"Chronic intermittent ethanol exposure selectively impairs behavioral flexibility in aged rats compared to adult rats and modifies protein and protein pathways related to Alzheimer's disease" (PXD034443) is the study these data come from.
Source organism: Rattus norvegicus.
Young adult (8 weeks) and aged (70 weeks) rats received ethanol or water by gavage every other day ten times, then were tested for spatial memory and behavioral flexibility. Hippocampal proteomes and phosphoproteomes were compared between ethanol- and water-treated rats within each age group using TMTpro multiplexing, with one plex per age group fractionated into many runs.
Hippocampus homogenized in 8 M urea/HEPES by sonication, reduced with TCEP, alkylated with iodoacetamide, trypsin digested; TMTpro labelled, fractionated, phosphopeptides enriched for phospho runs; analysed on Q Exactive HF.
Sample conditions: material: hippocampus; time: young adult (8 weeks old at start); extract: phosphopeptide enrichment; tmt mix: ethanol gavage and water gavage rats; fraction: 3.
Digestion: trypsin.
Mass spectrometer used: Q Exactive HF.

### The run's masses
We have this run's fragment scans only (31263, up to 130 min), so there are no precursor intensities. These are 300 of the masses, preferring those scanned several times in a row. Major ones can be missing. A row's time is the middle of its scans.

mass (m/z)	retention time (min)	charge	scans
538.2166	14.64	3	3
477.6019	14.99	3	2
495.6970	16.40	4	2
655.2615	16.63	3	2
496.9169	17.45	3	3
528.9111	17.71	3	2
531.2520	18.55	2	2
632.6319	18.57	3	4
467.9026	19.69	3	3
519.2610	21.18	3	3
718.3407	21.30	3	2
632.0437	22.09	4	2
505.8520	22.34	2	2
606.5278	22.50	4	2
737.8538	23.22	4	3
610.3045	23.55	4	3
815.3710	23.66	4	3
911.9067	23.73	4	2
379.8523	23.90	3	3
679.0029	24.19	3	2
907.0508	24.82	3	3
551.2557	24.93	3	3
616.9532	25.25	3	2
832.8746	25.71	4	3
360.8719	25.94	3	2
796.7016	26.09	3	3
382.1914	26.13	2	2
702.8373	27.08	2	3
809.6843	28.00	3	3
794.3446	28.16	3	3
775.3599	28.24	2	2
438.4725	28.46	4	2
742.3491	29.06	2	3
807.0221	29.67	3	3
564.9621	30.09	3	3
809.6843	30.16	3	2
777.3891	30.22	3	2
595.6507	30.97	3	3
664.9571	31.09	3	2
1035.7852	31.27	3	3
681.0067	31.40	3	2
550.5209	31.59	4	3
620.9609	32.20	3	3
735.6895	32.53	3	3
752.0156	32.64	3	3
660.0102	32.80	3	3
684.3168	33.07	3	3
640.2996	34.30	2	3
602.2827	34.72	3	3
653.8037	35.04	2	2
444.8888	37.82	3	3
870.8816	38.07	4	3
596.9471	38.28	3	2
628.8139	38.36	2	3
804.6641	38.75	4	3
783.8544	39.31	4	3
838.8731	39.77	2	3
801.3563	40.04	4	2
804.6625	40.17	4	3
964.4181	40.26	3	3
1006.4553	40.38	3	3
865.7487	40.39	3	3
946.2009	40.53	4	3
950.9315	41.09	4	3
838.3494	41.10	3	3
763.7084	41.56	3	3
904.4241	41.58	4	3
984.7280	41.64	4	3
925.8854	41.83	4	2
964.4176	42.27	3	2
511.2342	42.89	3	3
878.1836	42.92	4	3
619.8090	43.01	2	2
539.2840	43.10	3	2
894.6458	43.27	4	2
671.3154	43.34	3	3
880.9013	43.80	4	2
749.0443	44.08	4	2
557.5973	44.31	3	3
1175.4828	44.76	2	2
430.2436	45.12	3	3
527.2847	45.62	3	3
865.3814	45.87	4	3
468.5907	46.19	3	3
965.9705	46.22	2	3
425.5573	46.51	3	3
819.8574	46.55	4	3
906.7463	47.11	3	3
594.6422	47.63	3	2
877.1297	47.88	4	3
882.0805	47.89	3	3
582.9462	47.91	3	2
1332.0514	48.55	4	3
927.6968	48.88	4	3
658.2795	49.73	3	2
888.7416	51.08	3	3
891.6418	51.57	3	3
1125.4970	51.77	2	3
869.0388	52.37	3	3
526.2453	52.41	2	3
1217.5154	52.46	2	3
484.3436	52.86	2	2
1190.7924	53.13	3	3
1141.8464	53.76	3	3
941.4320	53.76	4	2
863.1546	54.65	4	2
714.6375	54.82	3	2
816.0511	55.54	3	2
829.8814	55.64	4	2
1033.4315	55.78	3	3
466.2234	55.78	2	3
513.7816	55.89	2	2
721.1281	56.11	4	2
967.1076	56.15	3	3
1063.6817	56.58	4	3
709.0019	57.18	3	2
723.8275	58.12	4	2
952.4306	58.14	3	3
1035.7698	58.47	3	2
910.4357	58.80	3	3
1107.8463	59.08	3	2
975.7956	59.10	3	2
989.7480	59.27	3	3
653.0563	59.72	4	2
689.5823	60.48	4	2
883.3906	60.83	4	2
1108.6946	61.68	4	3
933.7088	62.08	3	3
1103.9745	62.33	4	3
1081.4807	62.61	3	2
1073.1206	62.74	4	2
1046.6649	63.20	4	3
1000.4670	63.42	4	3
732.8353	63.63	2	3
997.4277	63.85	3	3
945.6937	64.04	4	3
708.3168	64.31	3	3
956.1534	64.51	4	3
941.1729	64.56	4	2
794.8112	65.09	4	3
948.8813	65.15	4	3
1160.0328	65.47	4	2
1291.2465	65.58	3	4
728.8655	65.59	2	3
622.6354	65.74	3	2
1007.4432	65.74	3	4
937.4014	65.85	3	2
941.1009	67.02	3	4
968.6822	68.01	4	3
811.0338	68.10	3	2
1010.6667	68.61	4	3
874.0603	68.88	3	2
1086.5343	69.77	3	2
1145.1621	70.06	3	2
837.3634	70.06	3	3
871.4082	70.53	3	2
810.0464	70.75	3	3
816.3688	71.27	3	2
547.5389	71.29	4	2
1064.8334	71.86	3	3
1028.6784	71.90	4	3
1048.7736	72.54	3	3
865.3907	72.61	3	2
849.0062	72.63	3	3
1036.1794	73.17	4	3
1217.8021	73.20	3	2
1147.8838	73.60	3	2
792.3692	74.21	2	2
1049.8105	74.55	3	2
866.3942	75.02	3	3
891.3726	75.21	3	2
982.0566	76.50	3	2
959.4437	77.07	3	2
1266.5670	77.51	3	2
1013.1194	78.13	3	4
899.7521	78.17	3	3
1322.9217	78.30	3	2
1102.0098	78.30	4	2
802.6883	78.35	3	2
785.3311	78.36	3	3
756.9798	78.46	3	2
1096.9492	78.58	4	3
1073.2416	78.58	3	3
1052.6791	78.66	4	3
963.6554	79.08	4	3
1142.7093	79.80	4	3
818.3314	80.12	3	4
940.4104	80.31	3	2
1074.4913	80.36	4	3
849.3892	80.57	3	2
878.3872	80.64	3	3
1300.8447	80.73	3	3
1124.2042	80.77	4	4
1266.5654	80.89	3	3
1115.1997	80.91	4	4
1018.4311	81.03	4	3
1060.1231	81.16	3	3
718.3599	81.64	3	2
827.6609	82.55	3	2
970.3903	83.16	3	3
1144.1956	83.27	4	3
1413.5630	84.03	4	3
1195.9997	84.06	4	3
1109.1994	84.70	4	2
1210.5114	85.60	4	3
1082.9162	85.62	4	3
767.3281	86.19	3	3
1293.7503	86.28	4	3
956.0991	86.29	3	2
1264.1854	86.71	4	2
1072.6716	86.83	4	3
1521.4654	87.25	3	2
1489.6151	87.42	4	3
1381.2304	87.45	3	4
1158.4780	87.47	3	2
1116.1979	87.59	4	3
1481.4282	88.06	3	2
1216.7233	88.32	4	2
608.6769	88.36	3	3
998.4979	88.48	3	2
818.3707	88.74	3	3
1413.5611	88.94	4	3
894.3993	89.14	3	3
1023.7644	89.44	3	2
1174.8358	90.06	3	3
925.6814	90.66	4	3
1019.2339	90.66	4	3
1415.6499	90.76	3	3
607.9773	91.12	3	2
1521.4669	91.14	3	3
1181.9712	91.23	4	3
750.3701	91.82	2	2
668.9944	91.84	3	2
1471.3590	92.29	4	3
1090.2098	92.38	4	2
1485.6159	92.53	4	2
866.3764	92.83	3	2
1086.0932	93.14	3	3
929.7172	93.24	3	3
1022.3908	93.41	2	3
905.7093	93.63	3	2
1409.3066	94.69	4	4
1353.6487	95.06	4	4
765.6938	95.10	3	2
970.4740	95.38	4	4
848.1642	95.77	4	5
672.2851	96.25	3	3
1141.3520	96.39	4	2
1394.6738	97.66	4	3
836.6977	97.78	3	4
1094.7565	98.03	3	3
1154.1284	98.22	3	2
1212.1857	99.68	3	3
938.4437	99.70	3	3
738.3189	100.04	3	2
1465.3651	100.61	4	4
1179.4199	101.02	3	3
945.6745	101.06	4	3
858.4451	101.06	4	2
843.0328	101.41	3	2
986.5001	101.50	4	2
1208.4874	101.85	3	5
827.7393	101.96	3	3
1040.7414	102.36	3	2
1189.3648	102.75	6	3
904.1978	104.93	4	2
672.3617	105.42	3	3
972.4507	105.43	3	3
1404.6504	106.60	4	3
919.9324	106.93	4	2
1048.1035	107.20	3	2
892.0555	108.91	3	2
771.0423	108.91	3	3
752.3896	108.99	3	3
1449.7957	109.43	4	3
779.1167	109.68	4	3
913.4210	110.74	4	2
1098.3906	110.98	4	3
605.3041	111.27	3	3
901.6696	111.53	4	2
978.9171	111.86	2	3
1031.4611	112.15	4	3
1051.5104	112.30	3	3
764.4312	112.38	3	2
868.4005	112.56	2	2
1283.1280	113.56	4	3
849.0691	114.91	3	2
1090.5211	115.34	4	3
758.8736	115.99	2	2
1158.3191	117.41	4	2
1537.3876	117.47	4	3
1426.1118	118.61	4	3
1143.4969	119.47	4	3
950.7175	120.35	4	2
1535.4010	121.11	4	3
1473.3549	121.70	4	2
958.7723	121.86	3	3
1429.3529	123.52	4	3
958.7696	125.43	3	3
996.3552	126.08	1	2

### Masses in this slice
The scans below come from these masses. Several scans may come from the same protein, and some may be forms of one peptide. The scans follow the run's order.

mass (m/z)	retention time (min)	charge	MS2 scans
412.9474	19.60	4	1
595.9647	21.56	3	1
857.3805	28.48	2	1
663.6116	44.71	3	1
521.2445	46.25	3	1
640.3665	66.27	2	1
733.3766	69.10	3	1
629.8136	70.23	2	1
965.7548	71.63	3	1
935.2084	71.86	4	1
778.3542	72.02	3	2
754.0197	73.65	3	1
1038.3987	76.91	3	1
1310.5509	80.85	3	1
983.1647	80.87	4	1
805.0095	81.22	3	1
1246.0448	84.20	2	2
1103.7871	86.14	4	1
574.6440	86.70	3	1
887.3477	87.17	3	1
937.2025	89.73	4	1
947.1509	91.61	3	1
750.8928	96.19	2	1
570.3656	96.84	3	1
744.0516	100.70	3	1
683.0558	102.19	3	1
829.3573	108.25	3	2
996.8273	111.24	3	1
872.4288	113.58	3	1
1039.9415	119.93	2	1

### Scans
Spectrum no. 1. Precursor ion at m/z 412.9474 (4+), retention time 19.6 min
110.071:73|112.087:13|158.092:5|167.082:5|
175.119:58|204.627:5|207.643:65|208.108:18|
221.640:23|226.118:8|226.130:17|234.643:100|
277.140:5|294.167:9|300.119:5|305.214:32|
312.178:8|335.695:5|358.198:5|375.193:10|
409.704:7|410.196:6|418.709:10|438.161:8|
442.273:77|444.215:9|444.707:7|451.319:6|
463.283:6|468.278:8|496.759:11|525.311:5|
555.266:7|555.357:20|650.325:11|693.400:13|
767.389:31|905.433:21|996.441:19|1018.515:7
Labelled peaks:
175.119 y1
468.278 y3
234.643 y3++
767.389 y6
442.273 b1
221.640 b1++
555.357 b2
358.198 b3++
158.092 y1-NH3
226.130 y3-NH3++
375.193 y6-H2O++
418.709 y7-H3PO4++
996.441 y8-H3PO4
555.266 y9-H3PO4++
294.167 int HR
300.119 int PSD
110.071 imm. H
112.087 imm. R-NH3
305.214 intact tag
Proposed peptide: (+304.21)-HLC(+57.02)S(+79.97)PSDHRR
Confidence: strong
Alternative assignments: (+304.21)-HLC(+57.02)SPS(+79.97)DHRR (very weak)
The peaks do not settle the modification site.
Protein: Serine and arginine rich splicing factor 12 (Srsf12, A0A8I6A854)

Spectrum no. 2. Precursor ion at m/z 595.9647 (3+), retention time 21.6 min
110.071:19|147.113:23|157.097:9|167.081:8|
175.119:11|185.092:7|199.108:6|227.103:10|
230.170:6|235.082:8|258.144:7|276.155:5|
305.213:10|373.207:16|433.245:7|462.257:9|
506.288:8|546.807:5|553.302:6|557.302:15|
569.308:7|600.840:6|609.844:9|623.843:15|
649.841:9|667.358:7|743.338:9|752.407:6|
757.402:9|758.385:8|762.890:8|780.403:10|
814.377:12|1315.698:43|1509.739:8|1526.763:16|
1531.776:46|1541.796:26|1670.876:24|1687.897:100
Labelled peaks: no ion series assigned
Proposed peptide: unassigned

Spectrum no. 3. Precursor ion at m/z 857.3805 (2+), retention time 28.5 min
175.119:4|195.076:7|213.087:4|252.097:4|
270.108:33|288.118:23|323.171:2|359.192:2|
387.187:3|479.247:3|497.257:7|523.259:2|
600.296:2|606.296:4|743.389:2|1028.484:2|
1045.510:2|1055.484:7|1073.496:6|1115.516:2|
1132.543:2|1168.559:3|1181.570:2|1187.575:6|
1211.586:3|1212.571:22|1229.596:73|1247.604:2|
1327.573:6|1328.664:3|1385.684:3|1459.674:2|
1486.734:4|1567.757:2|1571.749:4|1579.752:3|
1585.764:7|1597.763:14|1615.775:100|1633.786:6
Labelled peaks:
175.119 y1
1327.573 y13
288.118 b3
387.187 b4
743.389 y7-H3PO4
1045.510 y11-H3PO4
523.259 y11-H3PO4++
1132.543 y12-H3PO4
1229.596 y13-H3PO4
1328.664 y14-H3PO4
1385.684 y15-H3PO4
1486.734 y16-H3PO4
213.087 b2-H2O
270.108 b3-H2O
359.192 a4
Proposed peptide: (+42.01)-STGVPSGSSAATGS(+79.97)NRR
Confidence: moderate
Alternative assignments: (+42.01)-STGVPSGSSAAT(+79.97)GSNRR (very weak); (+42.01)-STGVPSGS(+79.97)SAATGSNRR (very weak); (+42.01)-STGVPSGSS(+79.97)AATGSNRR (very weak)
The peaks do not settle the modification site.
Protein: Vesicle-associated membrane protein 3 (Vamp3, P63025)

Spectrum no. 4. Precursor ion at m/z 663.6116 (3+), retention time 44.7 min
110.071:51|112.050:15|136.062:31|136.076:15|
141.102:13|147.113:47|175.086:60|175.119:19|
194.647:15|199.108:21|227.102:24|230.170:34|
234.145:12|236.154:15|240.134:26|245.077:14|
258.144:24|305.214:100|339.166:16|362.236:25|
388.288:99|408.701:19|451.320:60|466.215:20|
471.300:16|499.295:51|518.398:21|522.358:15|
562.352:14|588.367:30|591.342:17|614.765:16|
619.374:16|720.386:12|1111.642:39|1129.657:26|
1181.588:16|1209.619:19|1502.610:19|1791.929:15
Labelled peaks: no ion series assigned
Proposed peptide: unknown

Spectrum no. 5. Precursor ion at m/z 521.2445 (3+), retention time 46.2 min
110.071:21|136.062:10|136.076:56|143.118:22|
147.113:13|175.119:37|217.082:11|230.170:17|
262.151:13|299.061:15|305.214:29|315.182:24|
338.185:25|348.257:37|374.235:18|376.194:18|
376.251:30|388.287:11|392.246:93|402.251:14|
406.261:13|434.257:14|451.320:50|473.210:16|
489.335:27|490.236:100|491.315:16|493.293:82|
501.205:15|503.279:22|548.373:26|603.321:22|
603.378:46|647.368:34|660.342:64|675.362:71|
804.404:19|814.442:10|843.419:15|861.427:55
Labelled peaks:
175.119 y1
262.151 y2
376.194 y3
490.236 y4
603.321 y5
660.342 y6
392.246 b1
491.315 b2
473.210 y4-NH3
675.362 b4-H3PO4
804.404 b5-H3PO4
861.427 b6-H3PO4
305.214 intact tag
Proposed peptide: (+304.21)-SVS(+79.97)N(+0.98)EGLNNSR
Confidence: strong
Protein: Calmodulin-regulated spectrin-associated protein 2 (Camsap2, D4AEC2)

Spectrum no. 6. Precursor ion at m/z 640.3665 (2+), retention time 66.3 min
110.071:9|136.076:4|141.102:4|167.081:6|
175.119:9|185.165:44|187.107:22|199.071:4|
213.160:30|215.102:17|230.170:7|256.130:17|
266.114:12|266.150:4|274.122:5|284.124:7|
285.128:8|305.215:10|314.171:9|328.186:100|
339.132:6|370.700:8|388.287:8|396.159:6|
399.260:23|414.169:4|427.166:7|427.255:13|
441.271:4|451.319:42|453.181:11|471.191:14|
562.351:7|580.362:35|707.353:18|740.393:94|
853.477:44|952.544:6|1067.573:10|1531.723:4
Labelled peaks:
451.319 y1
580.362 y2
740.393 y3
853.477 y4
952.544 y5
1067.573 y6
213.160 b2
328.186 b3
427.255 b4
562.351 y2-H2O
185.165 a2
399.260 a4
187.107 int VD-CO
215.102 int VD
274.122 int IC(+57.02)
314.171 int VDV
305.215 intact tag
Proposed peptide: LVDVIC(+57.02)EK(+304.21)
Confidence: very strong
Protein: Ras-related protein Rab-3A (Rab3a, P63012)

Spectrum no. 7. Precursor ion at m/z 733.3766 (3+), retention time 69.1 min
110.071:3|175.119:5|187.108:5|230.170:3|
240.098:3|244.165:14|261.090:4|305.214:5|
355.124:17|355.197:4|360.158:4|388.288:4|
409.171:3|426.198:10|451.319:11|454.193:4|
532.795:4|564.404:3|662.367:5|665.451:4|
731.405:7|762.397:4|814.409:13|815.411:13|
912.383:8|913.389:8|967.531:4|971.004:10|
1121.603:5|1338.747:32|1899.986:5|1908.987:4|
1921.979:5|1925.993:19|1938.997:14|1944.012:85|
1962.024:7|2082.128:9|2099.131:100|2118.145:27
Labelled peaks:
175.119 y1
731.405 y7
1338.747 y13
814.409 y16++
967.531 y9-NH3
532.795 y10-NH3++
1121.603 y11-NH3
762.397 b5-H3PO4
1925.993 b17-H3PO4
305.214 intact tag
Proposed peptide: (+304.21)-S(+79.97)VSSDSLGPPRPALTSSR
Confidence: very weak
Alternative assignments: (+304.21)-SVS(+79.97)SDSLGPPRPALTSSR (very weak); (+304.21)-SVSS(+79.97)DSLGPPRPALTSSR (very weak)
The peaks do not settle the modification site.
Protein: Calmodulin regulated spectrin-associated protein family, member 3 (Camsap3, A0A8I6AHT4), if the peptide is right

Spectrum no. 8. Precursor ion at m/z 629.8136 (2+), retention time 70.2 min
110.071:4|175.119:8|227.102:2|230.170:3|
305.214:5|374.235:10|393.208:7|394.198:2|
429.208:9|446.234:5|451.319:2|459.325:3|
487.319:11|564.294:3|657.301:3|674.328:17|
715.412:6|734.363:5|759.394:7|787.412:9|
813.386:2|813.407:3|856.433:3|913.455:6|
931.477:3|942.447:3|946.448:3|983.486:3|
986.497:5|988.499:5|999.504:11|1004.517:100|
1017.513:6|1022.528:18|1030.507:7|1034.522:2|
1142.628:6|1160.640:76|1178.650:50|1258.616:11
Labelled peaks:
175.119 y1
446.234 y4
674.328 y6
787.412 y7
813.386 b4
429.208 y4-NH3
657.301 y6-NH3
487.319 b2-H3PO4
715.412 b4-H3PO4
1258.616 precursor
305.214 intact tag
Proposed peptide: (+304.21)-S(+79.97)IPMPSSR
Confidence: very strong
Protein: Insulin receptor substrate 1 (Irs1, P35570)

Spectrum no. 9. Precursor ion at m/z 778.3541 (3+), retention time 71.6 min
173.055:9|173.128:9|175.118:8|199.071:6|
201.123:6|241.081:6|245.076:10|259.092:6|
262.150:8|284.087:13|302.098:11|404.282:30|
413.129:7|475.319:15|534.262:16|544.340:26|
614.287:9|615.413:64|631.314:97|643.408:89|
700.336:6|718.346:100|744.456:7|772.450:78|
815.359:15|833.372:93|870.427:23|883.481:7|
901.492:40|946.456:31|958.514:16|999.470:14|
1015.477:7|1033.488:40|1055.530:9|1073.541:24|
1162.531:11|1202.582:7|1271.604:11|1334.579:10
Labelled peaks:
175.118 y1
262.150 y2
534.262 y5
631.314 y6
718.346 y7
833.372 y8
946.456 y9
1033.488 y10
1162.531 y11
1334.579 y13
404.282 b1
475.319 b2
870.427 b5
999.470 b6
614.287 y6-NH3
700.336 y7-H2O
815.359 y8-H2O
1015.477 y10-H2O
544.340 b3-H3PO4
643.408 b4-H3PO4
772.450 b5-H3PO4
901.492 b6-H3PO4
958.514 b7-H3PO4
1073.541 b8-H3PO4
1202.582 b9-H3PO4
173.055 int GD
173.128 int SL-CO
201.123 int SL
241.081 int EE-H2O
245.076 int DE
259.092 int EE
284.087 int EGD-H2O
302.098 int EGD
Proposed peptide: (+304.21)-VAS(+79.97)VEEGDESLDSPGSQSR
Confidence: very strong
Protein: Phosphoinositide phospholipase C (Plch2, A0A8I6GLE1)

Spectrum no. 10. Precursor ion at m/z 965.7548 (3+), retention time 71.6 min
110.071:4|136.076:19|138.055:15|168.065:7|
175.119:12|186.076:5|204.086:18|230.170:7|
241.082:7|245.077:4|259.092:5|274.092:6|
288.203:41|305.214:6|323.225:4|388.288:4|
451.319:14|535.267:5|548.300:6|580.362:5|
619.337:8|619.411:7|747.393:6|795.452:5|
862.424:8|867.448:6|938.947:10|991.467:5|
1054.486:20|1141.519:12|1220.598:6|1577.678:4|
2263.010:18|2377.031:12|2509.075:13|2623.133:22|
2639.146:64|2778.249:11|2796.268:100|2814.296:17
Labelled peaks:
175.119 y1
288.203 y2
1220.598 y11
938.947 y16++
535.267 b2
2263.010 y20-H3PO4
1577.678 b11-H3PO4
136.076 imm. Y
305.214 intact tag
Proposed peptide: (+304.21)-DDAS(+79.97)MDREENQAGQNGYLNDIR
Confidence: weak
Protein: R3H domain containing 2 (R3hdm2, A0A8I5ZLX2), if the peptide is right

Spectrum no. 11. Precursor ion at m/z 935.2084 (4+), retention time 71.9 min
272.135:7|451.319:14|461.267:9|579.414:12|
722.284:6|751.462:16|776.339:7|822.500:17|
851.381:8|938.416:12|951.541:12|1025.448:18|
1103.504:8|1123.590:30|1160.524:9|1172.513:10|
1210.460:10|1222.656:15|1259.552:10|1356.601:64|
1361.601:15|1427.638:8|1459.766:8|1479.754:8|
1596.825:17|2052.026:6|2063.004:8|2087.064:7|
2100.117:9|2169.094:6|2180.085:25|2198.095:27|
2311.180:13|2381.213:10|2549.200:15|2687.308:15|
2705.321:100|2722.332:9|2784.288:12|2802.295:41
Labelled peaks:
851.381 y9
938.416 y10
1025.448 y11
1172.513 y12
1259.552 y13
1356.601 y14
1427.638 y15
1459.766 b7
1596.825 b8
2198.095 b14
2311.180 b15
461.267 b2-H3PO4
2052.026 b13-H2O
2100.117 b14-H3PO4
2180.085 b14-H2O
Proposed peptide: (+304.21)-SS(+79.97)PK(+304.21)EELHPTTSSQLAPSFSSSSSSSSGPR
Confidence: moderate
Alternative assignments: (+304.21)-S(+79.97)SPK(+304.21)EELHPTTSSQLAPSFSSSSSSSSGPR (very weak)
The peaks do not settle the modification site.
Protein: Signal-induced proliferation-associated 1-like protein 1 (Sipa1l1, O35412)

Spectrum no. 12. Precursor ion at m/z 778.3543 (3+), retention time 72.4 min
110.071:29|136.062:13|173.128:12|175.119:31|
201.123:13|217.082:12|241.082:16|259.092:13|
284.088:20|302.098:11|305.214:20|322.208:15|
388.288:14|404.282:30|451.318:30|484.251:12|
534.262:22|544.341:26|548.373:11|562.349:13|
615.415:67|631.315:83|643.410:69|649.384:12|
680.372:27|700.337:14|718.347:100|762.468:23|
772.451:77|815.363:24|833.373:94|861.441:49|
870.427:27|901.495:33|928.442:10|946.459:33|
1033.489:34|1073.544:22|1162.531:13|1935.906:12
Same precursor as scan 9. The peaks in common include scan 9's y1, y5, y6, y7, y8, y9, y10 and y11.
Labelled peaks:
175.119 y1
534.262 y5
631.315 y6
718.347 y7
833.373 y8
946.459 y9
1033.489 y10
1162.531 y11
404.282 b1
870.427 b5
700.337 y7-H2O
815.363 y8-H2O
928.442 y9-H2O
544.341 b3-H3PO4
643.410 b4-H3PO4
772.451 b5-H3PO4
901.495 b6-H3PO4
1073.544 b8-H3PO4
173.128 int SL-CO
201.123 int SL
217.082 int ES
241.082 int EE-H2O
259.092 int EE
284.088 int EGD-H2O
302.098 int EGD
305.214 intact tag
Proposed peptide: (+304.21)-VAS(+79.97)VEEGDESLDSPGSQSR
Confidence: very strong
Protein: Phosphoinositide phospholipase C (Plch2, A0A8I6GLE1)

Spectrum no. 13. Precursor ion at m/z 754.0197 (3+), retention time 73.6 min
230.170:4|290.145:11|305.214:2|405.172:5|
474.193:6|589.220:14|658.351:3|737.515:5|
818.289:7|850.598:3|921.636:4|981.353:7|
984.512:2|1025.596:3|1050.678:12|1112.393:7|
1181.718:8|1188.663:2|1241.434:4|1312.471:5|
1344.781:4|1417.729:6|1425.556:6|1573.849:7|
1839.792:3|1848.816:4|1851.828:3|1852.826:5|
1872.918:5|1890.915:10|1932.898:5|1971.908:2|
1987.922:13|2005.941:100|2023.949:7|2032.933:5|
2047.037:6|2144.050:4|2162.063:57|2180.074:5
Labelled peaks:
290.145 y2
405.172 y3
737.515 b1
850.598 b2
921.636 b3
1050.678 b4
1181.718 b5
1344.781 b6
1573.849 b9
474.193 y4-H3PO4
589.220 y5-H3PO4
818.289 y8-H3PO4
981.353 y9-H3PO4
1112.393 y10-H3PO4
1241.434 y11-H3PO4
1312.471 y12-H3PO4
1425.556 y13-H3PO4
1872.918 b12-H3PO4
305.214 intact tag
Proposed peptide: (+304.21)-K(+304.21)LAEMYGGDDS(+79.97)DRD
Confidence: very strong
Protein: Cadherin 9 (Cdh9, A0ABK0LDS0)

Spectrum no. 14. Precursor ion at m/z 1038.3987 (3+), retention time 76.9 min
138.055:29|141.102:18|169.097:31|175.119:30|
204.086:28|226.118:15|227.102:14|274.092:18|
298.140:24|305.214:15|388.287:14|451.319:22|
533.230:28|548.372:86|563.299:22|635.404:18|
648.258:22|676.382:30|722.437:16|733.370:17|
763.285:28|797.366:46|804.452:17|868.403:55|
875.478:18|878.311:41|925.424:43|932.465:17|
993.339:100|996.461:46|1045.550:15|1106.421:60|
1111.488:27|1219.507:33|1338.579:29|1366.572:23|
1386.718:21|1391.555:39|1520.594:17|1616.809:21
Labelled peaks:
175.119 y1
533.230 y4
648.258 y5
763.285 y6
878.311 y7
993.339 y8
1106.421 y9
1219.507 y10
1391.555 y12
1520.594 y13
797.366 b4
868.403 b5
925.424 b6
996.461 b7
1111.488 b8
733.370 b4-CH4SO
932.465 b7-CH4SO
1366.572 b11-H3PO4
305.214 intact tag
Proposed peptide: (+304.21)-M(+15.99)ESEAGADDS(+79.97)AEEGDLLDDDDNEDR
Confidence: very strong
Protein: Heterogeneous nuclear ribonucleoprotein C (Hnrnpc, G3V9R8)

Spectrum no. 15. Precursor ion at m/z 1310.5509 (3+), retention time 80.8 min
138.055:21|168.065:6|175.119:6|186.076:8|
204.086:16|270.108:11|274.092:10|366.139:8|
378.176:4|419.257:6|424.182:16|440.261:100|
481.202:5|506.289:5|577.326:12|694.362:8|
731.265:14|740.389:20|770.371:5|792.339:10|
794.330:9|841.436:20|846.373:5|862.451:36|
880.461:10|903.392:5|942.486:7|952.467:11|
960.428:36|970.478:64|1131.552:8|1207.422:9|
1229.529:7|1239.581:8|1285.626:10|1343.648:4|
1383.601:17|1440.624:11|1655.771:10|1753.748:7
Labelled peaks:
175.119 y1
440.261 y4
792.339 y8
960.428 y10
1229.529 y13
1383.601 y15
1440.624 y16
1753.748 y19
419.257 b1
506.289 b2
577.326 b3
740.389 b4
841.436 b5
970.478 b6
1239.581 b9
694.362 y8-H3PO4
862.451 y10-H3PO4
1131.552 y13-H3PO4
1285.626 y15-H3PO4
1655.771 y19-H3PO4
952.467 b6-H2O
942.486 a6
270.108 int PGD
424.182 int PGPGD
Proposed peptide: (+304.21)-NSAYTEPGDSC(+57.02)VDMETDPSEGPGPGDPAGGGT(+79.97)PPAR
Confidence: strong
Protein: a variant or close relative of Voltage-dependent L-type calcium channel subunit beta-1 (Cacnb1, P54283)

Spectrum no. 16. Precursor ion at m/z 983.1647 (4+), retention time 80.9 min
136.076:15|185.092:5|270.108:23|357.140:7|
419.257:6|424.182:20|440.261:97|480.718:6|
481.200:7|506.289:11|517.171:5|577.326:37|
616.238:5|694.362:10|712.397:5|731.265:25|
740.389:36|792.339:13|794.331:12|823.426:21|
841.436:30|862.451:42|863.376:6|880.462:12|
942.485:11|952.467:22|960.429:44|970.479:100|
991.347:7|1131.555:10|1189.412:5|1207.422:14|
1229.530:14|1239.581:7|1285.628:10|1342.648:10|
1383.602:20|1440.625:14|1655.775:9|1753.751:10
The same neutral mass as scan 15, at another charge and at about the same time. The peaks in common include that scan's b9, y4, y8, y10, y13, y15, y16 and y19.
Labelled peaks:
440.261 y4
792.339 y8
863.376 y9
960.429 y10
480.718 y10++
1229.530 y13
1383.602 y15
1440.625 y16
1753.751 y19
419.257 b1
506.289 b2
577.326 b3
740.389 b4
841.436 b5
970.479 b6
1239.581 b9
694.362 y8-H3PO4
862.451 y10-H3PO4
1131.555 y13-H3PO4
1285.628 y15-H3PO4
1342.648 y16-H3PO4
1655.775 y19-H3PO4
823.426 b5-H2O
952.467 b6-H2O
712.397 a4
942.485 a6
185.092 int PS
270.108 int PGD
357.140 int PGDS
424.182 int PGPGD
517.171 int PGDSC(+57.02)
616.238 int PGDSC(+57.02)V
136.076 imm. Y
Proposed peptide: (+304.21)-NSAYTEPGDSC(+57.02)VDMETDPSEGPGPGDPAGGGT(+79.97)PPAR
Confidence: strong
Protein: a variant or close relative of Voltage-dependent L-type calcium channel subunit beta-1 (Cacnb1, P54283)

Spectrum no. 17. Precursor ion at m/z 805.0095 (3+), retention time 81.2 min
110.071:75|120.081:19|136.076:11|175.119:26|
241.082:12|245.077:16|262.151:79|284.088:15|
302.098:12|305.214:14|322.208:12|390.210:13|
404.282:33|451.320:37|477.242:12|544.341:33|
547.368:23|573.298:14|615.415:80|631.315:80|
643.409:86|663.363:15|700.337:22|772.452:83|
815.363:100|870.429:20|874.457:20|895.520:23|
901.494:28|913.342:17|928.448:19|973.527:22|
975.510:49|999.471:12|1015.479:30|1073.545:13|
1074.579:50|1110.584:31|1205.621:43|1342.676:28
Relative to scan 12, the neutral mass is about 79.97 Da heavier. The peaks in common include scan 12's b1, b5, y1 and y6. Moved by the same mass: scan 12's y8 to 913.342.
Labelled peaks:
175.119 y1
262.151 y2
390.210 y3
477.242 y4
631.315 y6
913.342 y8
404.282 b1
870.429 b5
999.471 b6
700.337 y7-H3PO4
815.363 y8-H3PO4
928.448 y9-H3PO4
1015.479 y10-H3PO4
544.341 b3-H3PO4
643.409 b4-H3PO4
772.452 b5-H3PO4
901.494 b6-H3PO4
1073.545 b8-H3PO4
245.077 int DE
284.088 int EGD-H2O
302.098 int EGD
305.214 intact tag
Proposed peptide: (+304.21)-VAS(+79.97)VEEGDESLDS(+79.97)PGSQSR
Confidence: very strong
Protein: Phosphoinositide phospholipase C (Plch2, A0A8I6GLE1)

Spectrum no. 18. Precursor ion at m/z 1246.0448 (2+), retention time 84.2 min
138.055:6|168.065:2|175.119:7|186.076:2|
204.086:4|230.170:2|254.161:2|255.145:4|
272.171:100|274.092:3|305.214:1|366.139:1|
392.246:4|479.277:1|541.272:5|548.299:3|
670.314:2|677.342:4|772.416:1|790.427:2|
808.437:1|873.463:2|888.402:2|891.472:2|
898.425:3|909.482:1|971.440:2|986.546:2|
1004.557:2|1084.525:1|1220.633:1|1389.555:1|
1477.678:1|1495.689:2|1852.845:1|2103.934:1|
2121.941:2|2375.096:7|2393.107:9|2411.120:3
Labelled peaks:
175.119 y1
272.171 y2
541.272 y5
670.314 y6
898.425 y8
1389.555 y12
392.246 b1
479.277 b2
888.402 b5
254.161 y2-H2O
255.145 y2-NH3
548.299 b3-H3PO4
677.342 b4-H3PO4
790.427 b5-H3PO4
891.472 b6-H3PO4
971.440 b6-H2O
1004.557 b7-H3PO4
1084.525 b7-H2O
1220.633 b9-H3PO4
1495.689 b11-H3PO4
1852.845 b14-H3PO4
2121.941 b17-H3PO4
305.214 intact tag
Proposed peptide: (+304.21)-SSS(+79.97)EITLSEC(+57.02)DVEEPGDPR
Confidence: strong
Protein: Signal-induced proliferation-associated 1 like 3 (Sipa1l3, F1LYG2)

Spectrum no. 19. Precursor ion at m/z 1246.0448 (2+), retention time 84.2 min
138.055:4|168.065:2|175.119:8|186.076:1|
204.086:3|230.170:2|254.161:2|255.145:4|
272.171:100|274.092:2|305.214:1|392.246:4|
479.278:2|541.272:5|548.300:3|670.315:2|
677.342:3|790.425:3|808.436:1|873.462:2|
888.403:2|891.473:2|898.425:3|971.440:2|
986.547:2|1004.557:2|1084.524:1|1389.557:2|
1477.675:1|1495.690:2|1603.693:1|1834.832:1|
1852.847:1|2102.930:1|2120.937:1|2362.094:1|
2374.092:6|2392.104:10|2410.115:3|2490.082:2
The same precursor as scan 18 and at about the same time. Recurring here: that scan's b2, b5, y1, y2, y5, y6, y8 and y12.
Labelled peaks:
175.119 y1
272.171 y2
541.272 y5
670.315 y6
898.425 y8
1389.557 y12
1603.693 y14
392.246 b1
479.278 b2
888.403 b5
254.161 y2-H2O
255.145 y2-NH3
548.300 b3-H3PO4
677.342 b4-H3PO4
790.425 b5-H3PO4
891.473 b6-H3PO4
971.440 b6-H2O
1004.557 b7-H3PO4
1084.524 b7-H2O
1495.690 b11-H3PO4
1852.847 b14-H3PO4
305.214 intact tag
Proposed peptide: (+304.21)-SSS(+79.97)EITLSEC(+57.02)DVEEPGDPR
Confidence: strong
Protein: Signal-induced proliferation-associated 1 like 3 (Sipa1l3, F1LYG2)

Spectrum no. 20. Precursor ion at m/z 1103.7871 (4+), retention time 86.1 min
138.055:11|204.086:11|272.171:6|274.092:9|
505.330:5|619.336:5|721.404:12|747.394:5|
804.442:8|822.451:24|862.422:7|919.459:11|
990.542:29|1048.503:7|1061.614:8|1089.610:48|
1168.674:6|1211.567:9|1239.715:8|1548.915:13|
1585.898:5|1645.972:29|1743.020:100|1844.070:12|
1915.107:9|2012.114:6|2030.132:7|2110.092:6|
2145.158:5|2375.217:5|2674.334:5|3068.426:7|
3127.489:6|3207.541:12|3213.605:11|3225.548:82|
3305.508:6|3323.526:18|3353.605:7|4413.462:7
Labelled peaks:
1168.674 y7
1239.715 y8
1548.915 y11
1645.972 y12
1743.020 y13
1844.070 y14
1915.107 y15
2030.132 y16
2145.158 y17
2375.217 y19
3323.526 y27
505.330 b2
721.404 b4
822.451 b5
990.542 b7
1089.610 b8
2012.114 y16-H2O
3225.548 y27-H3PO4
3305.508 y27-H2O
804.442 b5-H2O
1061.614 a8
Proposed peptide: (+304.21)-TVSETPAVPPVS(+79.97)EDEDDDDDATPPPVIAPRPEHTK(+304.21)
Confidence: strong
Protein: Serine/threonine-protein kinase PAK 1 (Pak1, P35465)

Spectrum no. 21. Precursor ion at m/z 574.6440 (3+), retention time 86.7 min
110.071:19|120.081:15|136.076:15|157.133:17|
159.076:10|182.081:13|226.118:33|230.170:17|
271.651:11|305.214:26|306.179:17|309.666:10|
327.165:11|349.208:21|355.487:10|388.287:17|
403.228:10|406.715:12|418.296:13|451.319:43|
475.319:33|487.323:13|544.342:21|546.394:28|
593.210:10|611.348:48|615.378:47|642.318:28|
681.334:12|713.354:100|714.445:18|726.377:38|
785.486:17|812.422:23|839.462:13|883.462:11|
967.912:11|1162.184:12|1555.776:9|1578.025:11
Labelled peaks:
451.319 y1
611.348 y2
306.179 y2++
726.377 y3
839.462 y4
642.318 b3
713.354 b4
812.422 b5
883.462 b6
487.323 b2-H3PO4
544.342 b3-H3PO4
615.378 b4-H3PO4
714.445 b5-H3PO4
785.486 b6-H3PO4
305.214 intact tag
Proposed peptide: (+304.21)-T(+79.97)VGAVALDC(+57.02)K(+304.21)
Confidence: very strong
Protein: Isoaspartyl peptidase/L-asparaginase (Asrgl1, Q8VI04)

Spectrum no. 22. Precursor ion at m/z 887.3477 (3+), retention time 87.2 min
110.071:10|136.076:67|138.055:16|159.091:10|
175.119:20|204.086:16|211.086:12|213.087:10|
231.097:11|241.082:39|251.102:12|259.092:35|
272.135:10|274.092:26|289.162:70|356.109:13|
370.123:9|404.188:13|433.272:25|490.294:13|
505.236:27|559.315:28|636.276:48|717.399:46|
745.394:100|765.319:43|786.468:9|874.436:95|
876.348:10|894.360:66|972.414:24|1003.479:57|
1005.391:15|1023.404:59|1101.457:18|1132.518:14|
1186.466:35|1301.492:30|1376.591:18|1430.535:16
Labelled peaks:
175.119 y1
289.162 y2
404.188 y3
505.236 y4
636.276 y5
765.319 y6
894.360 y7
1023.404 y8
1186.466 y9
1301.492 y10
1430.535 y11
433.272 b1
490.294 b2
972.414 b5
1101.457 b6
272.135 y2-NH3
876.348 y7-H2O
1005.391 y8-H2O
559.315 b3-H3PO4
745.394 b4-H3PO4
874.436 b5-H3PO4
1003.479 b6-H3PO4
1132.518 b7-H3PO4
1376.591 b9-H3PO4
231.097 int EE-CO
241.082 int EE-H2O
259.092 int EE
136.076 imm. Y
159.091 imm. W
Proposed peptide: (+304.21)-QGS(+79.97)WEEEEDYEEEMTDNR
Confidence: very strong
Protein: Voltage-dependent L-type calcium channel subunit beta-1 (Cacnb1, P54283)

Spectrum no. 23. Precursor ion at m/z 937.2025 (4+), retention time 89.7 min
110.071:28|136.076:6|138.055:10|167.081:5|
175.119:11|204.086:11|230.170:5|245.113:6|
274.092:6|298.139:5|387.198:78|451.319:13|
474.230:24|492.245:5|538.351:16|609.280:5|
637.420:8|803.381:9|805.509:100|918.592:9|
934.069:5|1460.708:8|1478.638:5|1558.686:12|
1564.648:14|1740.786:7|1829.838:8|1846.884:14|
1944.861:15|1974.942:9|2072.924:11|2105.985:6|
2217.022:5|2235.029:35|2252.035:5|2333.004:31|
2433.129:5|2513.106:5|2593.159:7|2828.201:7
Labelled peaks:
451.319 y1
538.351 y2
637.420 y3
805.509 y5
918.592 y6
1558.686 b10
1829.838 b13
1944.861 b14
2072.924 b15
2333.004 b17
2828.201 b21
1460.708 b10-H3PO4
1740.786 b12-H2O
1846.884 b14-H3PO4
1974.942 b15-H3PO4
2105.985 b16-H3PO4
2235.029 b17-H3PO4
2433.129 b19-H3PO4
2513.106 b19-H2O
2593.159 b20-H3PO4
609.280 int PTC(+57.02)HL
110.071 imm. H
Proposed peptide: (+304.21)-ST(+79.97)PSWQRSEDSLADQMEPTC(+57.02)HLPAVSK(+304.21)
Confidence: weak
Alternative assignments: (+304.21)-STPS(+79.97)WQRSEDSLADQMEPTC(+57.02)HLPAVSK(+304.21) (very weak); (+304.21)-S(+79.97)TPSWQRSEDSLADQMEPTC(+57.02)HLPAVSK(+304.21) (very weak); (+304.21)-STPSWQRS(+79.97)EDSLADQMEPTC(+57.02)HLPAVSK(+304.21) (very weak)
The peaks do not settle the modification site.
Protein: Signal-induced proliferation-associated 1-like protein 1 (Sipa1l1, O35412)

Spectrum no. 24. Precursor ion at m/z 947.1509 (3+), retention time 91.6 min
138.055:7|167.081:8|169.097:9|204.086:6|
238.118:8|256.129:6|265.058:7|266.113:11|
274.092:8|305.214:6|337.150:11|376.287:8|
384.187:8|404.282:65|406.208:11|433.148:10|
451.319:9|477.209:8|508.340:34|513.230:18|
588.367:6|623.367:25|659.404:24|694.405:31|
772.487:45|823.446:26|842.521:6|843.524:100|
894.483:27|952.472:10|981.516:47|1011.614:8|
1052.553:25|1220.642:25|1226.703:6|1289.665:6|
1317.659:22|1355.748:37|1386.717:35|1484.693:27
Labelled peaks:
451.319 y1
508.340 y2
623.367 y3
694.405 y4
823.446 y5
894.483 y6
981.516 y7
1052.553 y8
1220.642 y10
1484.693 y12
404.282 b1
588.367 b3
659.404 b4
772.487 b5
843.524 b6
1011.614 b8
1226.703 b10
1355.748 b11
1289.665 y11-H3PO4
1386.717 y12-H3PO4
376.287 a1
169.097 int AP
238.118 int PSA-H2O
256.129 int PSA
265.058 int PS(+79.97)
384.187 int PASQ
433.148 int PS(+79.97)PA
513.230 int PASQE
305.214 intact tag
Proposed peptide: (+304.21)-VPSALAPASQEPS(+79.97)PAASAEADGK(+304.21)
Confidence: very strong
Protein: Dynamin-1-like protein (Dnm1l, O35303)

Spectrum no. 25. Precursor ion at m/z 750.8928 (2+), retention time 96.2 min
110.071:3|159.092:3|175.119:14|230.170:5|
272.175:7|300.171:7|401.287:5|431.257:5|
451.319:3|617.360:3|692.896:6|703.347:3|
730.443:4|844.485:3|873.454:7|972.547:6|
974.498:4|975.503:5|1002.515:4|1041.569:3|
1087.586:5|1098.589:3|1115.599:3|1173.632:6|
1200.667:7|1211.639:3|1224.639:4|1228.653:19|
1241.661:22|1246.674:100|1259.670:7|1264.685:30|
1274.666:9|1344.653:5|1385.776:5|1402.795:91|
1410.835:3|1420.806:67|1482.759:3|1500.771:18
Labelled peaks:
175.119 y1
401.287 y3
617.360 y5
730.443 y6
844.485 y7
972.547 y8
1041.569 y9-H3PO4
431.257 b2-H3PO4
1002.515 b7-H3PO4
1115.599 b8-H3PO4
1500.771 precursor
Proposed peptide: (+304.21)-GS(+79.97)QNLSELLR
Confidence: strong
Protein: Signal-induced proliferation-associated 1 like 3 (Sipa1l3, F1LYG2)

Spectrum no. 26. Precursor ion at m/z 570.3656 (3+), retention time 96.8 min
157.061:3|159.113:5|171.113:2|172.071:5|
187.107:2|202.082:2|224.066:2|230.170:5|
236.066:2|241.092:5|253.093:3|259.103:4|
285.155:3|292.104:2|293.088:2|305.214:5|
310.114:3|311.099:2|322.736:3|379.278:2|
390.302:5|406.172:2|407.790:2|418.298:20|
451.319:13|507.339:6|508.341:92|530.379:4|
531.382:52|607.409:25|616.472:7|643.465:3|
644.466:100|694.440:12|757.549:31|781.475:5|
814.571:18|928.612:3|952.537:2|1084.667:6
Labelled peaks:
451.319 y1
508.341 y2
607.409 y3
694.440 y4
781.475 y5
952.537 y7
418.298 b1
531.382 b2
644.466 b3
757.549 b4
814.571 b5
928.612 b6
1084.667 b8-H2O
390.302 a1
616.472 a3
159.113 int SV-CO
171.113 int IG
172.071 int GN
187.107 int SV
202.082 int NS
241.092 int GNS-H2O
259.103 int GNS
285.155 int IGN
305.214 intact tag
Proposed peptide: (+304.21)-ILIIGNSSVGK(+304.21)
Confidence: weak
Alternative assignments: (+304.21)-LLIIGNSSVGK(+304.21) (weak); (+304.21)-LLLIGNSSVGK(+304.21) (very weak)
The sequence fits with Ile and with Leu.
Protein: Ras-related protein Rab-3A (Rab3a, P63012) (or a close relative)

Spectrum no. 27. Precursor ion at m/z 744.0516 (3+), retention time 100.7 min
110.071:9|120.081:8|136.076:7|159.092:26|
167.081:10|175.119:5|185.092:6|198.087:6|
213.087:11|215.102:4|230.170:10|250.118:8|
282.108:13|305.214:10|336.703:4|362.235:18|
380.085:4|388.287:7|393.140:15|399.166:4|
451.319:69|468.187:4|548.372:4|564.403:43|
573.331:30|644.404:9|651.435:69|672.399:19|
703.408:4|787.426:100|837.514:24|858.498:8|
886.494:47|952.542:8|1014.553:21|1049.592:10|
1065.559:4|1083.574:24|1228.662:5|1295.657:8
Labelled peaks:
451.319 y1
564.403 y2
651.435 y3
837.514 y4
952.542 y5
1049.592 y6
362.235 b1
573.331 b3
672.399 b4
787.426 b5
886.494 b6
1014.553 b7
1083.574 b8-H3PO4
1295.657 b10-H3PO4
644.404 a4
858.498 a6
185.092 int PD-CO
213.087 int PD
215.102 int VD
380.085 int S(+79.97)PD
399.166 int PDW
159.092 imm. W
305.214 intact tag
Proposed peptide: (+304.21)-GPNVDVQS(+79.97)PDWSLK(+304.21)
Confidence: very strong
Protein: AHNAK nucleoprotein (Ahnak, A0ABK0LFP9)

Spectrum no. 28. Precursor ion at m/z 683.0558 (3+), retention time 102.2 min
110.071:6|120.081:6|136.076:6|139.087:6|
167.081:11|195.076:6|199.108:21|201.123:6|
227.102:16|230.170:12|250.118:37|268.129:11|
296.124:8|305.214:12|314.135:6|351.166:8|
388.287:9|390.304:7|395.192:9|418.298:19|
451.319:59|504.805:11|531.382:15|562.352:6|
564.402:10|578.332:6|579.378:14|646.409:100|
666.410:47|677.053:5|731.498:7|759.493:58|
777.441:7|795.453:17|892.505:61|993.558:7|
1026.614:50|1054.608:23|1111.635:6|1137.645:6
Labelled peaks:
451.319 y1
579.378 y2
666.410 y3
795.453 y4
892.505 y5
993.558 y6
418.298 b1
531.382 b2
646.409 b3
759.493 b4
1054.608 b7
562.352 y2-NH3
777.441 y4-H2O
1137.645 b8-H2O
390.304 a1
731.498 a4
1026.614 a7
677.053 precursor-H2O+++
139.087 int S(-18.01)P-CO
167.081 int S(-18.01)P
199.108 int PT
227.102 int PE
250.118 int S(-18.01)PT-H2O
268.129 int S(-18.01)PT
296.124 int ES(-18.01)P
314.135 int PES
305.214 intact tag
Proposed peptide: (+304.21)-LIDLES(-18.01)PTPESQK(+304.21)
Confidence: moderate
Alternative assignments: (+304.21)-LIDLE(-18.01)SPTPESQK(+304.21) (very weak)
The peaks do not settle the modification site.
Protein: Signal-induced proliferation-associated 1-like protein 1 (Sipa1l1, O35412)

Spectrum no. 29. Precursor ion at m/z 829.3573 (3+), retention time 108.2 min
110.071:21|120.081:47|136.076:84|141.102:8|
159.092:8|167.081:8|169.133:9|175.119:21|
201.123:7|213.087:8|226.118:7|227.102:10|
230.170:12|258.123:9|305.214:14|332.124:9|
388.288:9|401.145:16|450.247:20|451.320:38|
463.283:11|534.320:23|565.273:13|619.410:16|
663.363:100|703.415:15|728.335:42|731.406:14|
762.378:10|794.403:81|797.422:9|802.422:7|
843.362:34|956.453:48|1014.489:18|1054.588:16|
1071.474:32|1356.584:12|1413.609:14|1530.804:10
Labelled peaks:
175.119 y1
450.247 y3
565.273 y4
728.335 y5
843.362 y6
956.453 y7
1071.474 y8
463.283 b2
534.320 b3
663.363 b4
794.403 b5
1014.489 b7
120.081 imm. F
136.076 imm. Y
305.214 intact tag
Proposed peptide: (+304.21)-SAAEMYGSS(+79.97)FDLDYDFQR
Confidence: weak
Alternative assignments: (+304.21)-SAAEMYGS(+79.97)SFDLDYDFQR (weak)
The peaks do not settle the modification site.
Protein: Heterogeneous nuclear ribonucleoprotein C (Hnrnpc, G3V9R8)

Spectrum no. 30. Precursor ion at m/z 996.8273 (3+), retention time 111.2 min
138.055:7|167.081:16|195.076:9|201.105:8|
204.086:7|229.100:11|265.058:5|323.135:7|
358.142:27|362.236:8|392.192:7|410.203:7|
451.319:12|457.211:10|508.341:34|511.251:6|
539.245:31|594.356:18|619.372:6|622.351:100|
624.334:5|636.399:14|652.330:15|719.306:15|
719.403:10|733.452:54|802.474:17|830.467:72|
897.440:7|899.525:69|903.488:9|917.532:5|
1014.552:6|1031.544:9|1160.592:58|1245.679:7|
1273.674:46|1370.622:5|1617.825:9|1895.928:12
Labelled peaks:
451.319 y1
508.341 y2
636.399 y3
733.452 y4
362.236 b1
622.351 b3
719.403 b4
903.488 b6
1031.544 b7
1160.592 b8
1273.674 b9
619.372 y3-NH3
802.474 y5-H3PO4
899.525 y6-H3PO4
1014.552 y7-H3PO4
1617.825 y12-H3PO4
594.356 a3
1245.679 a9
201.105 int PM-CO
229.100 int PM
265.058 int PS(+79.97)
358.142 int PME
410.203 int PPSQ
457.211 int PMEV
539.245 int PPSQE
652.330 int PPSQEI
719.306 int PMEVFD
Proposed peptide: (+304.21)-GPYPPSQEIPMEVFDPS(+79.97)PQGK(+304.21)
Confidence: very strong
Protein: Voltage-dependent L-type calcium channel subunit beta-1 (Cacnb1, P54283)

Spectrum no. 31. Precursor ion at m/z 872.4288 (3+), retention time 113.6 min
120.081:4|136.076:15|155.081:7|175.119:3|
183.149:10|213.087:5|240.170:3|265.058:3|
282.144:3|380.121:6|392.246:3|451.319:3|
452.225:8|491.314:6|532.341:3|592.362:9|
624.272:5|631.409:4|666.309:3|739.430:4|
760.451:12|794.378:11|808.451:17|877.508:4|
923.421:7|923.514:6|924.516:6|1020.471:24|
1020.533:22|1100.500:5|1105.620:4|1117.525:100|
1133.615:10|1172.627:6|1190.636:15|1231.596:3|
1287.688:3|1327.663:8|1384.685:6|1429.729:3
Labelled peaks:
175.119 y1
452.225 y3
624.272 y5
794.378 y7
923.421 y8
1020.471 y9
1117.525 y10
1327.663 y12
1384.685 y13
392.246 b1
491.314 b2
592.362 b3
739.430 b4
1231.596 b8
808.451 b5-H3PO4
1020.533 b7-H3PO4
1100.500 b7-H2O
1133.615 b8-H3PO4
1190.636 b9-H3PO4
1287.688 b10-H3PO4
155.081 int GP
213.087 int PD
265.058 int S(+79.97)P
120.081 imm. F
136.076 imm. Y
Proposed peptide: (+304.21)-SVTFS(+79.97)PDLGPIPPEGLGDYNR
Confidence: very strong
Protein: Calmodulin regulated spectrin-associated protein family, member 3 (Camsap3, A0A8I6AHT4)

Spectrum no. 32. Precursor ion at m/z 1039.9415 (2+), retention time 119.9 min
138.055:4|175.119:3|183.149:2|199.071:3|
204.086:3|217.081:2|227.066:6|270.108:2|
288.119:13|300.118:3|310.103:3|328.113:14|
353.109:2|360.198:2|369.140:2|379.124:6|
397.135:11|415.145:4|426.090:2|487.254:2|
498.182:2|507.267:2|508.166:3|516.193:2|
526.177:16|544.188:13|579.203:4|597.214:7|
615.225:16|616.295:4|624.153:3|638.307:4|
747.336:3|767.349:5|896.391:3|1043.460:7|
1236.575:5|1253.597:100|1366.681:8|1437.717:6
Labelled peaks:
175.119 y1
360.198 y3
507.267 y4
638.307 y5
767.349 y6
896.391 y7
1043.460 y8
1253.597 y10
1366.681 y11
1437.717 y12
426.090 b3
1236.575 y10-NH3
227.066 b2-H3PO4
328.113 b3-H3PO4
415.145 b4-H3PO4
544.188 b5-H3PO4
624.153 b5-H2O
615.225 b6-H3PO4
199.071 int DT-H2O
217.081 int DT
270.108 int SEA-H2O
288.119 int SEA
487.254 int PIFE
616.295 int PIFEE
747.336 int PIFEEM
Proposed peptide: (+42.01)-S(+79.97)DTSEAIPIFEEMFANR
Confidence: moderate
Alternative assignments: (+42.01)-SDT(+79.97)SEAIPIFEEMFANR (very weak)
The peaks do not settle the modification site.
Protein: RNA guanine-7 methyltransferase activating subunit (Ramac, D4AD33)

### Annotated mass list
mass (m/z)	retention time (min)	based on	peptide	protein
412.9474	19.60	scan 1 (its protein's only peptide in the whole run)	(+304.21)-HLC(+57.02)S(+79.97)PSDHRR (site uncertain)	Srsf12 (rests on one peptide)
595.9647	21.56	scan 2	no label	-
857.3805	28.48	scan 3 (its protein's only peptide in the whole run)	(+42.01)-STGVPSGSSAATGS(+79.97)NRR (site uncertain)	Vamp3 (rests on one peptide)
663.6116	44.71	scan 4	no label	-
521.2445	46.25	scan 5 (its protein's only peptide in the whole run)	(+304.21)-SVS(+79.97)N(+0.98)EGLNNSR	Camsap2 (rests on one peptide)
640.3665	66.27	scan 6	LVDVIC(+57.02)EK(+304.21)	Rab3a
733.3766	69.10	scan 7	(+304.21)-S(+79.97)VSSDSLGPPRPALTSSR (only a guess)	Camsap3, if the peptide is right
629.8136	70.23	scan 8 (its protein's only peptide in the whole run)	(+304.21)-S(+79.97)IPMPSSR	Irs1 (rests on one peptide)
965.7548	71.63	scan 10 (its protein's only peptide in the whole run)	(+304.21)-DDAS(+79.97)MDREENQAGQNGYLNDIR (uncertain)	R3hdm2, if the peptide is right (rests on one peptide)
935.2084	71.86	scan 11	(+304.21)-SS(+79.97)PK(+304.21)EELHPTTSSQLAPSFSSSSSSSSGPR (site uncertain)	Sipa1l1
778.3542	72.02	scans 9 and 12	(+304.21)-VAS(+79.97)VEEGDESLDSPGSQSR	Plch2
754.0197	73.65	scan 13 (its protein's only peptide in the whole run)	(+304.21)-K(+304.21)LAEMYGGDDS(+79.97)DRD	Cdh9 (rests on one peptide)
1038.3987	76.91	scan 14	(+304.21)-M(+15.99)ESEAGADDS(+79.97)AEEGDLLDDDDNEDR	Hnrnpc
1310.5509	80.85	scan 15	(+304.21)-NSAYTEPGDSC(+57.02)VDMETDPSEGPGPGDPAGGGT(+79.97)PPAR	a variant or close relative of Cacnb1
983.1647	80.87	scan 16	(+304.21)-NSAYTEPGDSC(+57.02)VDMETDPSEGPGPGDPAGGGT(+79.97)PPAR	a variant or close relative of Cacnb1
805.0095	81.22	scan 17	(+304.21)-VAS(+79.97)VEEGDESLDS(+79.97)PGSQSR	Plch2
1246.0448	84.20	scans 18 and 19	(+304.21)-SSS(+79.97)EITLSEC(+57.02)DVEEPGDPR	Sipa1l3
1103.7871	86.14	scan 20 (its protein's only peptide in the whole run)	(+304.21)-TVSETPAVPPVS(+79.97)EDEDDDDDATPPPVIAPRPEHTK(+304.21)	Pak1 (rests on one peptide)
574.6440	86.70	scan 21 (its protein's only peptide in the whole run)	(+304.21)-T(+79.97)VGAVALDC(+57.02)K(+304.21)	Asrgl1 (rests on one peptide)
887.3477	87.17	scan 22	(+304.21)-QGS(+79.97)WEEEEDYEEEMTDNR	Cacnb1
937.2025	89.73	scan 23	(+304.21)-ST(+79.97)PSWQRSEDSLADQMEPTC(+57.02)HLPAVSK(+304.21) (site uncertain)	Sipa1l1
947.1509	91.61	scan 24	(+304.21)-VPSALAPASQEPS(+79.97)PAASAEADGK(+304.21)	Dnm1l
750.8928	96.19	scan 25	(+304.21)-GS(+79.97)QNLSELLR	Sipa1l3
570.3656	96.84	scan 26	(+304.21)-ILIIGNSSVGK(+304.21) (I or L uncertain)	Rab3a (or a close relative)
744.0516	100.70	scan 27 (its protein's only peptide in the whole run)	(+304.21)-GPNVDVQS(+79.97)PDWSLK(+304.21)	Ahnak (rests on one peptide)
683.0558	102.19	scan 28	(+304.21)-LIDLES(-18.01)PTPESQK(+304.21) (site uncertain)	Sipa1l1
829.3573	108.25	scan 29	(+304.21)-SAAEMYGSS(+79.97)FDLDYDFQR (site uncertain)	Hnrnpc
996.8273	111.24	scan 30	(+304.21)-GPYPPSQEIPMEVFDPS(+79.97)PQGK(+304.21)	Cacnb1
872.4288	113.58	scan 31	(+304.21)-SVTFS(+79.97)PDLGPIPPEGLGDYNR	Camsap3
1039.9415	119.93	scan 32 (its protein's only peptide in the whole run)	(+42.01)-S(+79.97)DTSEAIPIFEEMFANR (site uncertain)	Ramac (rests on one peptide)

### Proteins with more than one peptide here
- Scans 6 and 26: 2 peptides of Ras-related protein Rab-3A (Rab3a, P63012). These scans cover residues 25-35 and 179-186 of its 220 residues. 1 of the peptides could also come from a close relative.
- Scans 11, 23 and 28: 3 peptides of Signal-induced proliferation-associated 1-like protein 1 (Sipa1l1, O35412). These scans cover residues 1239-1265, 1460-1489 and 1562-1574 of its 1822 residues.
- Scans 14 and 29: 2 peptides of Heterogeneous nuclear ribonucleoprotein C (Hnrnpc, G3V9R8). These scans cover residues 100-117 and 244-268 of its 298 residues.
- Scans 15, 16, 22 and 30: 3 peptides of Voltage-dependent L-type calcium channel subunit beta-1 (Cacnb1, P54283) or of its close relatives.
- Scans 18, 19 and 25: 2 peptides of Signal-induced proliferation-associated 1 like 3 (Sipa1l3, F1LYG2). These scans cover residues 164-182 and 228-237 of its 1776 residues.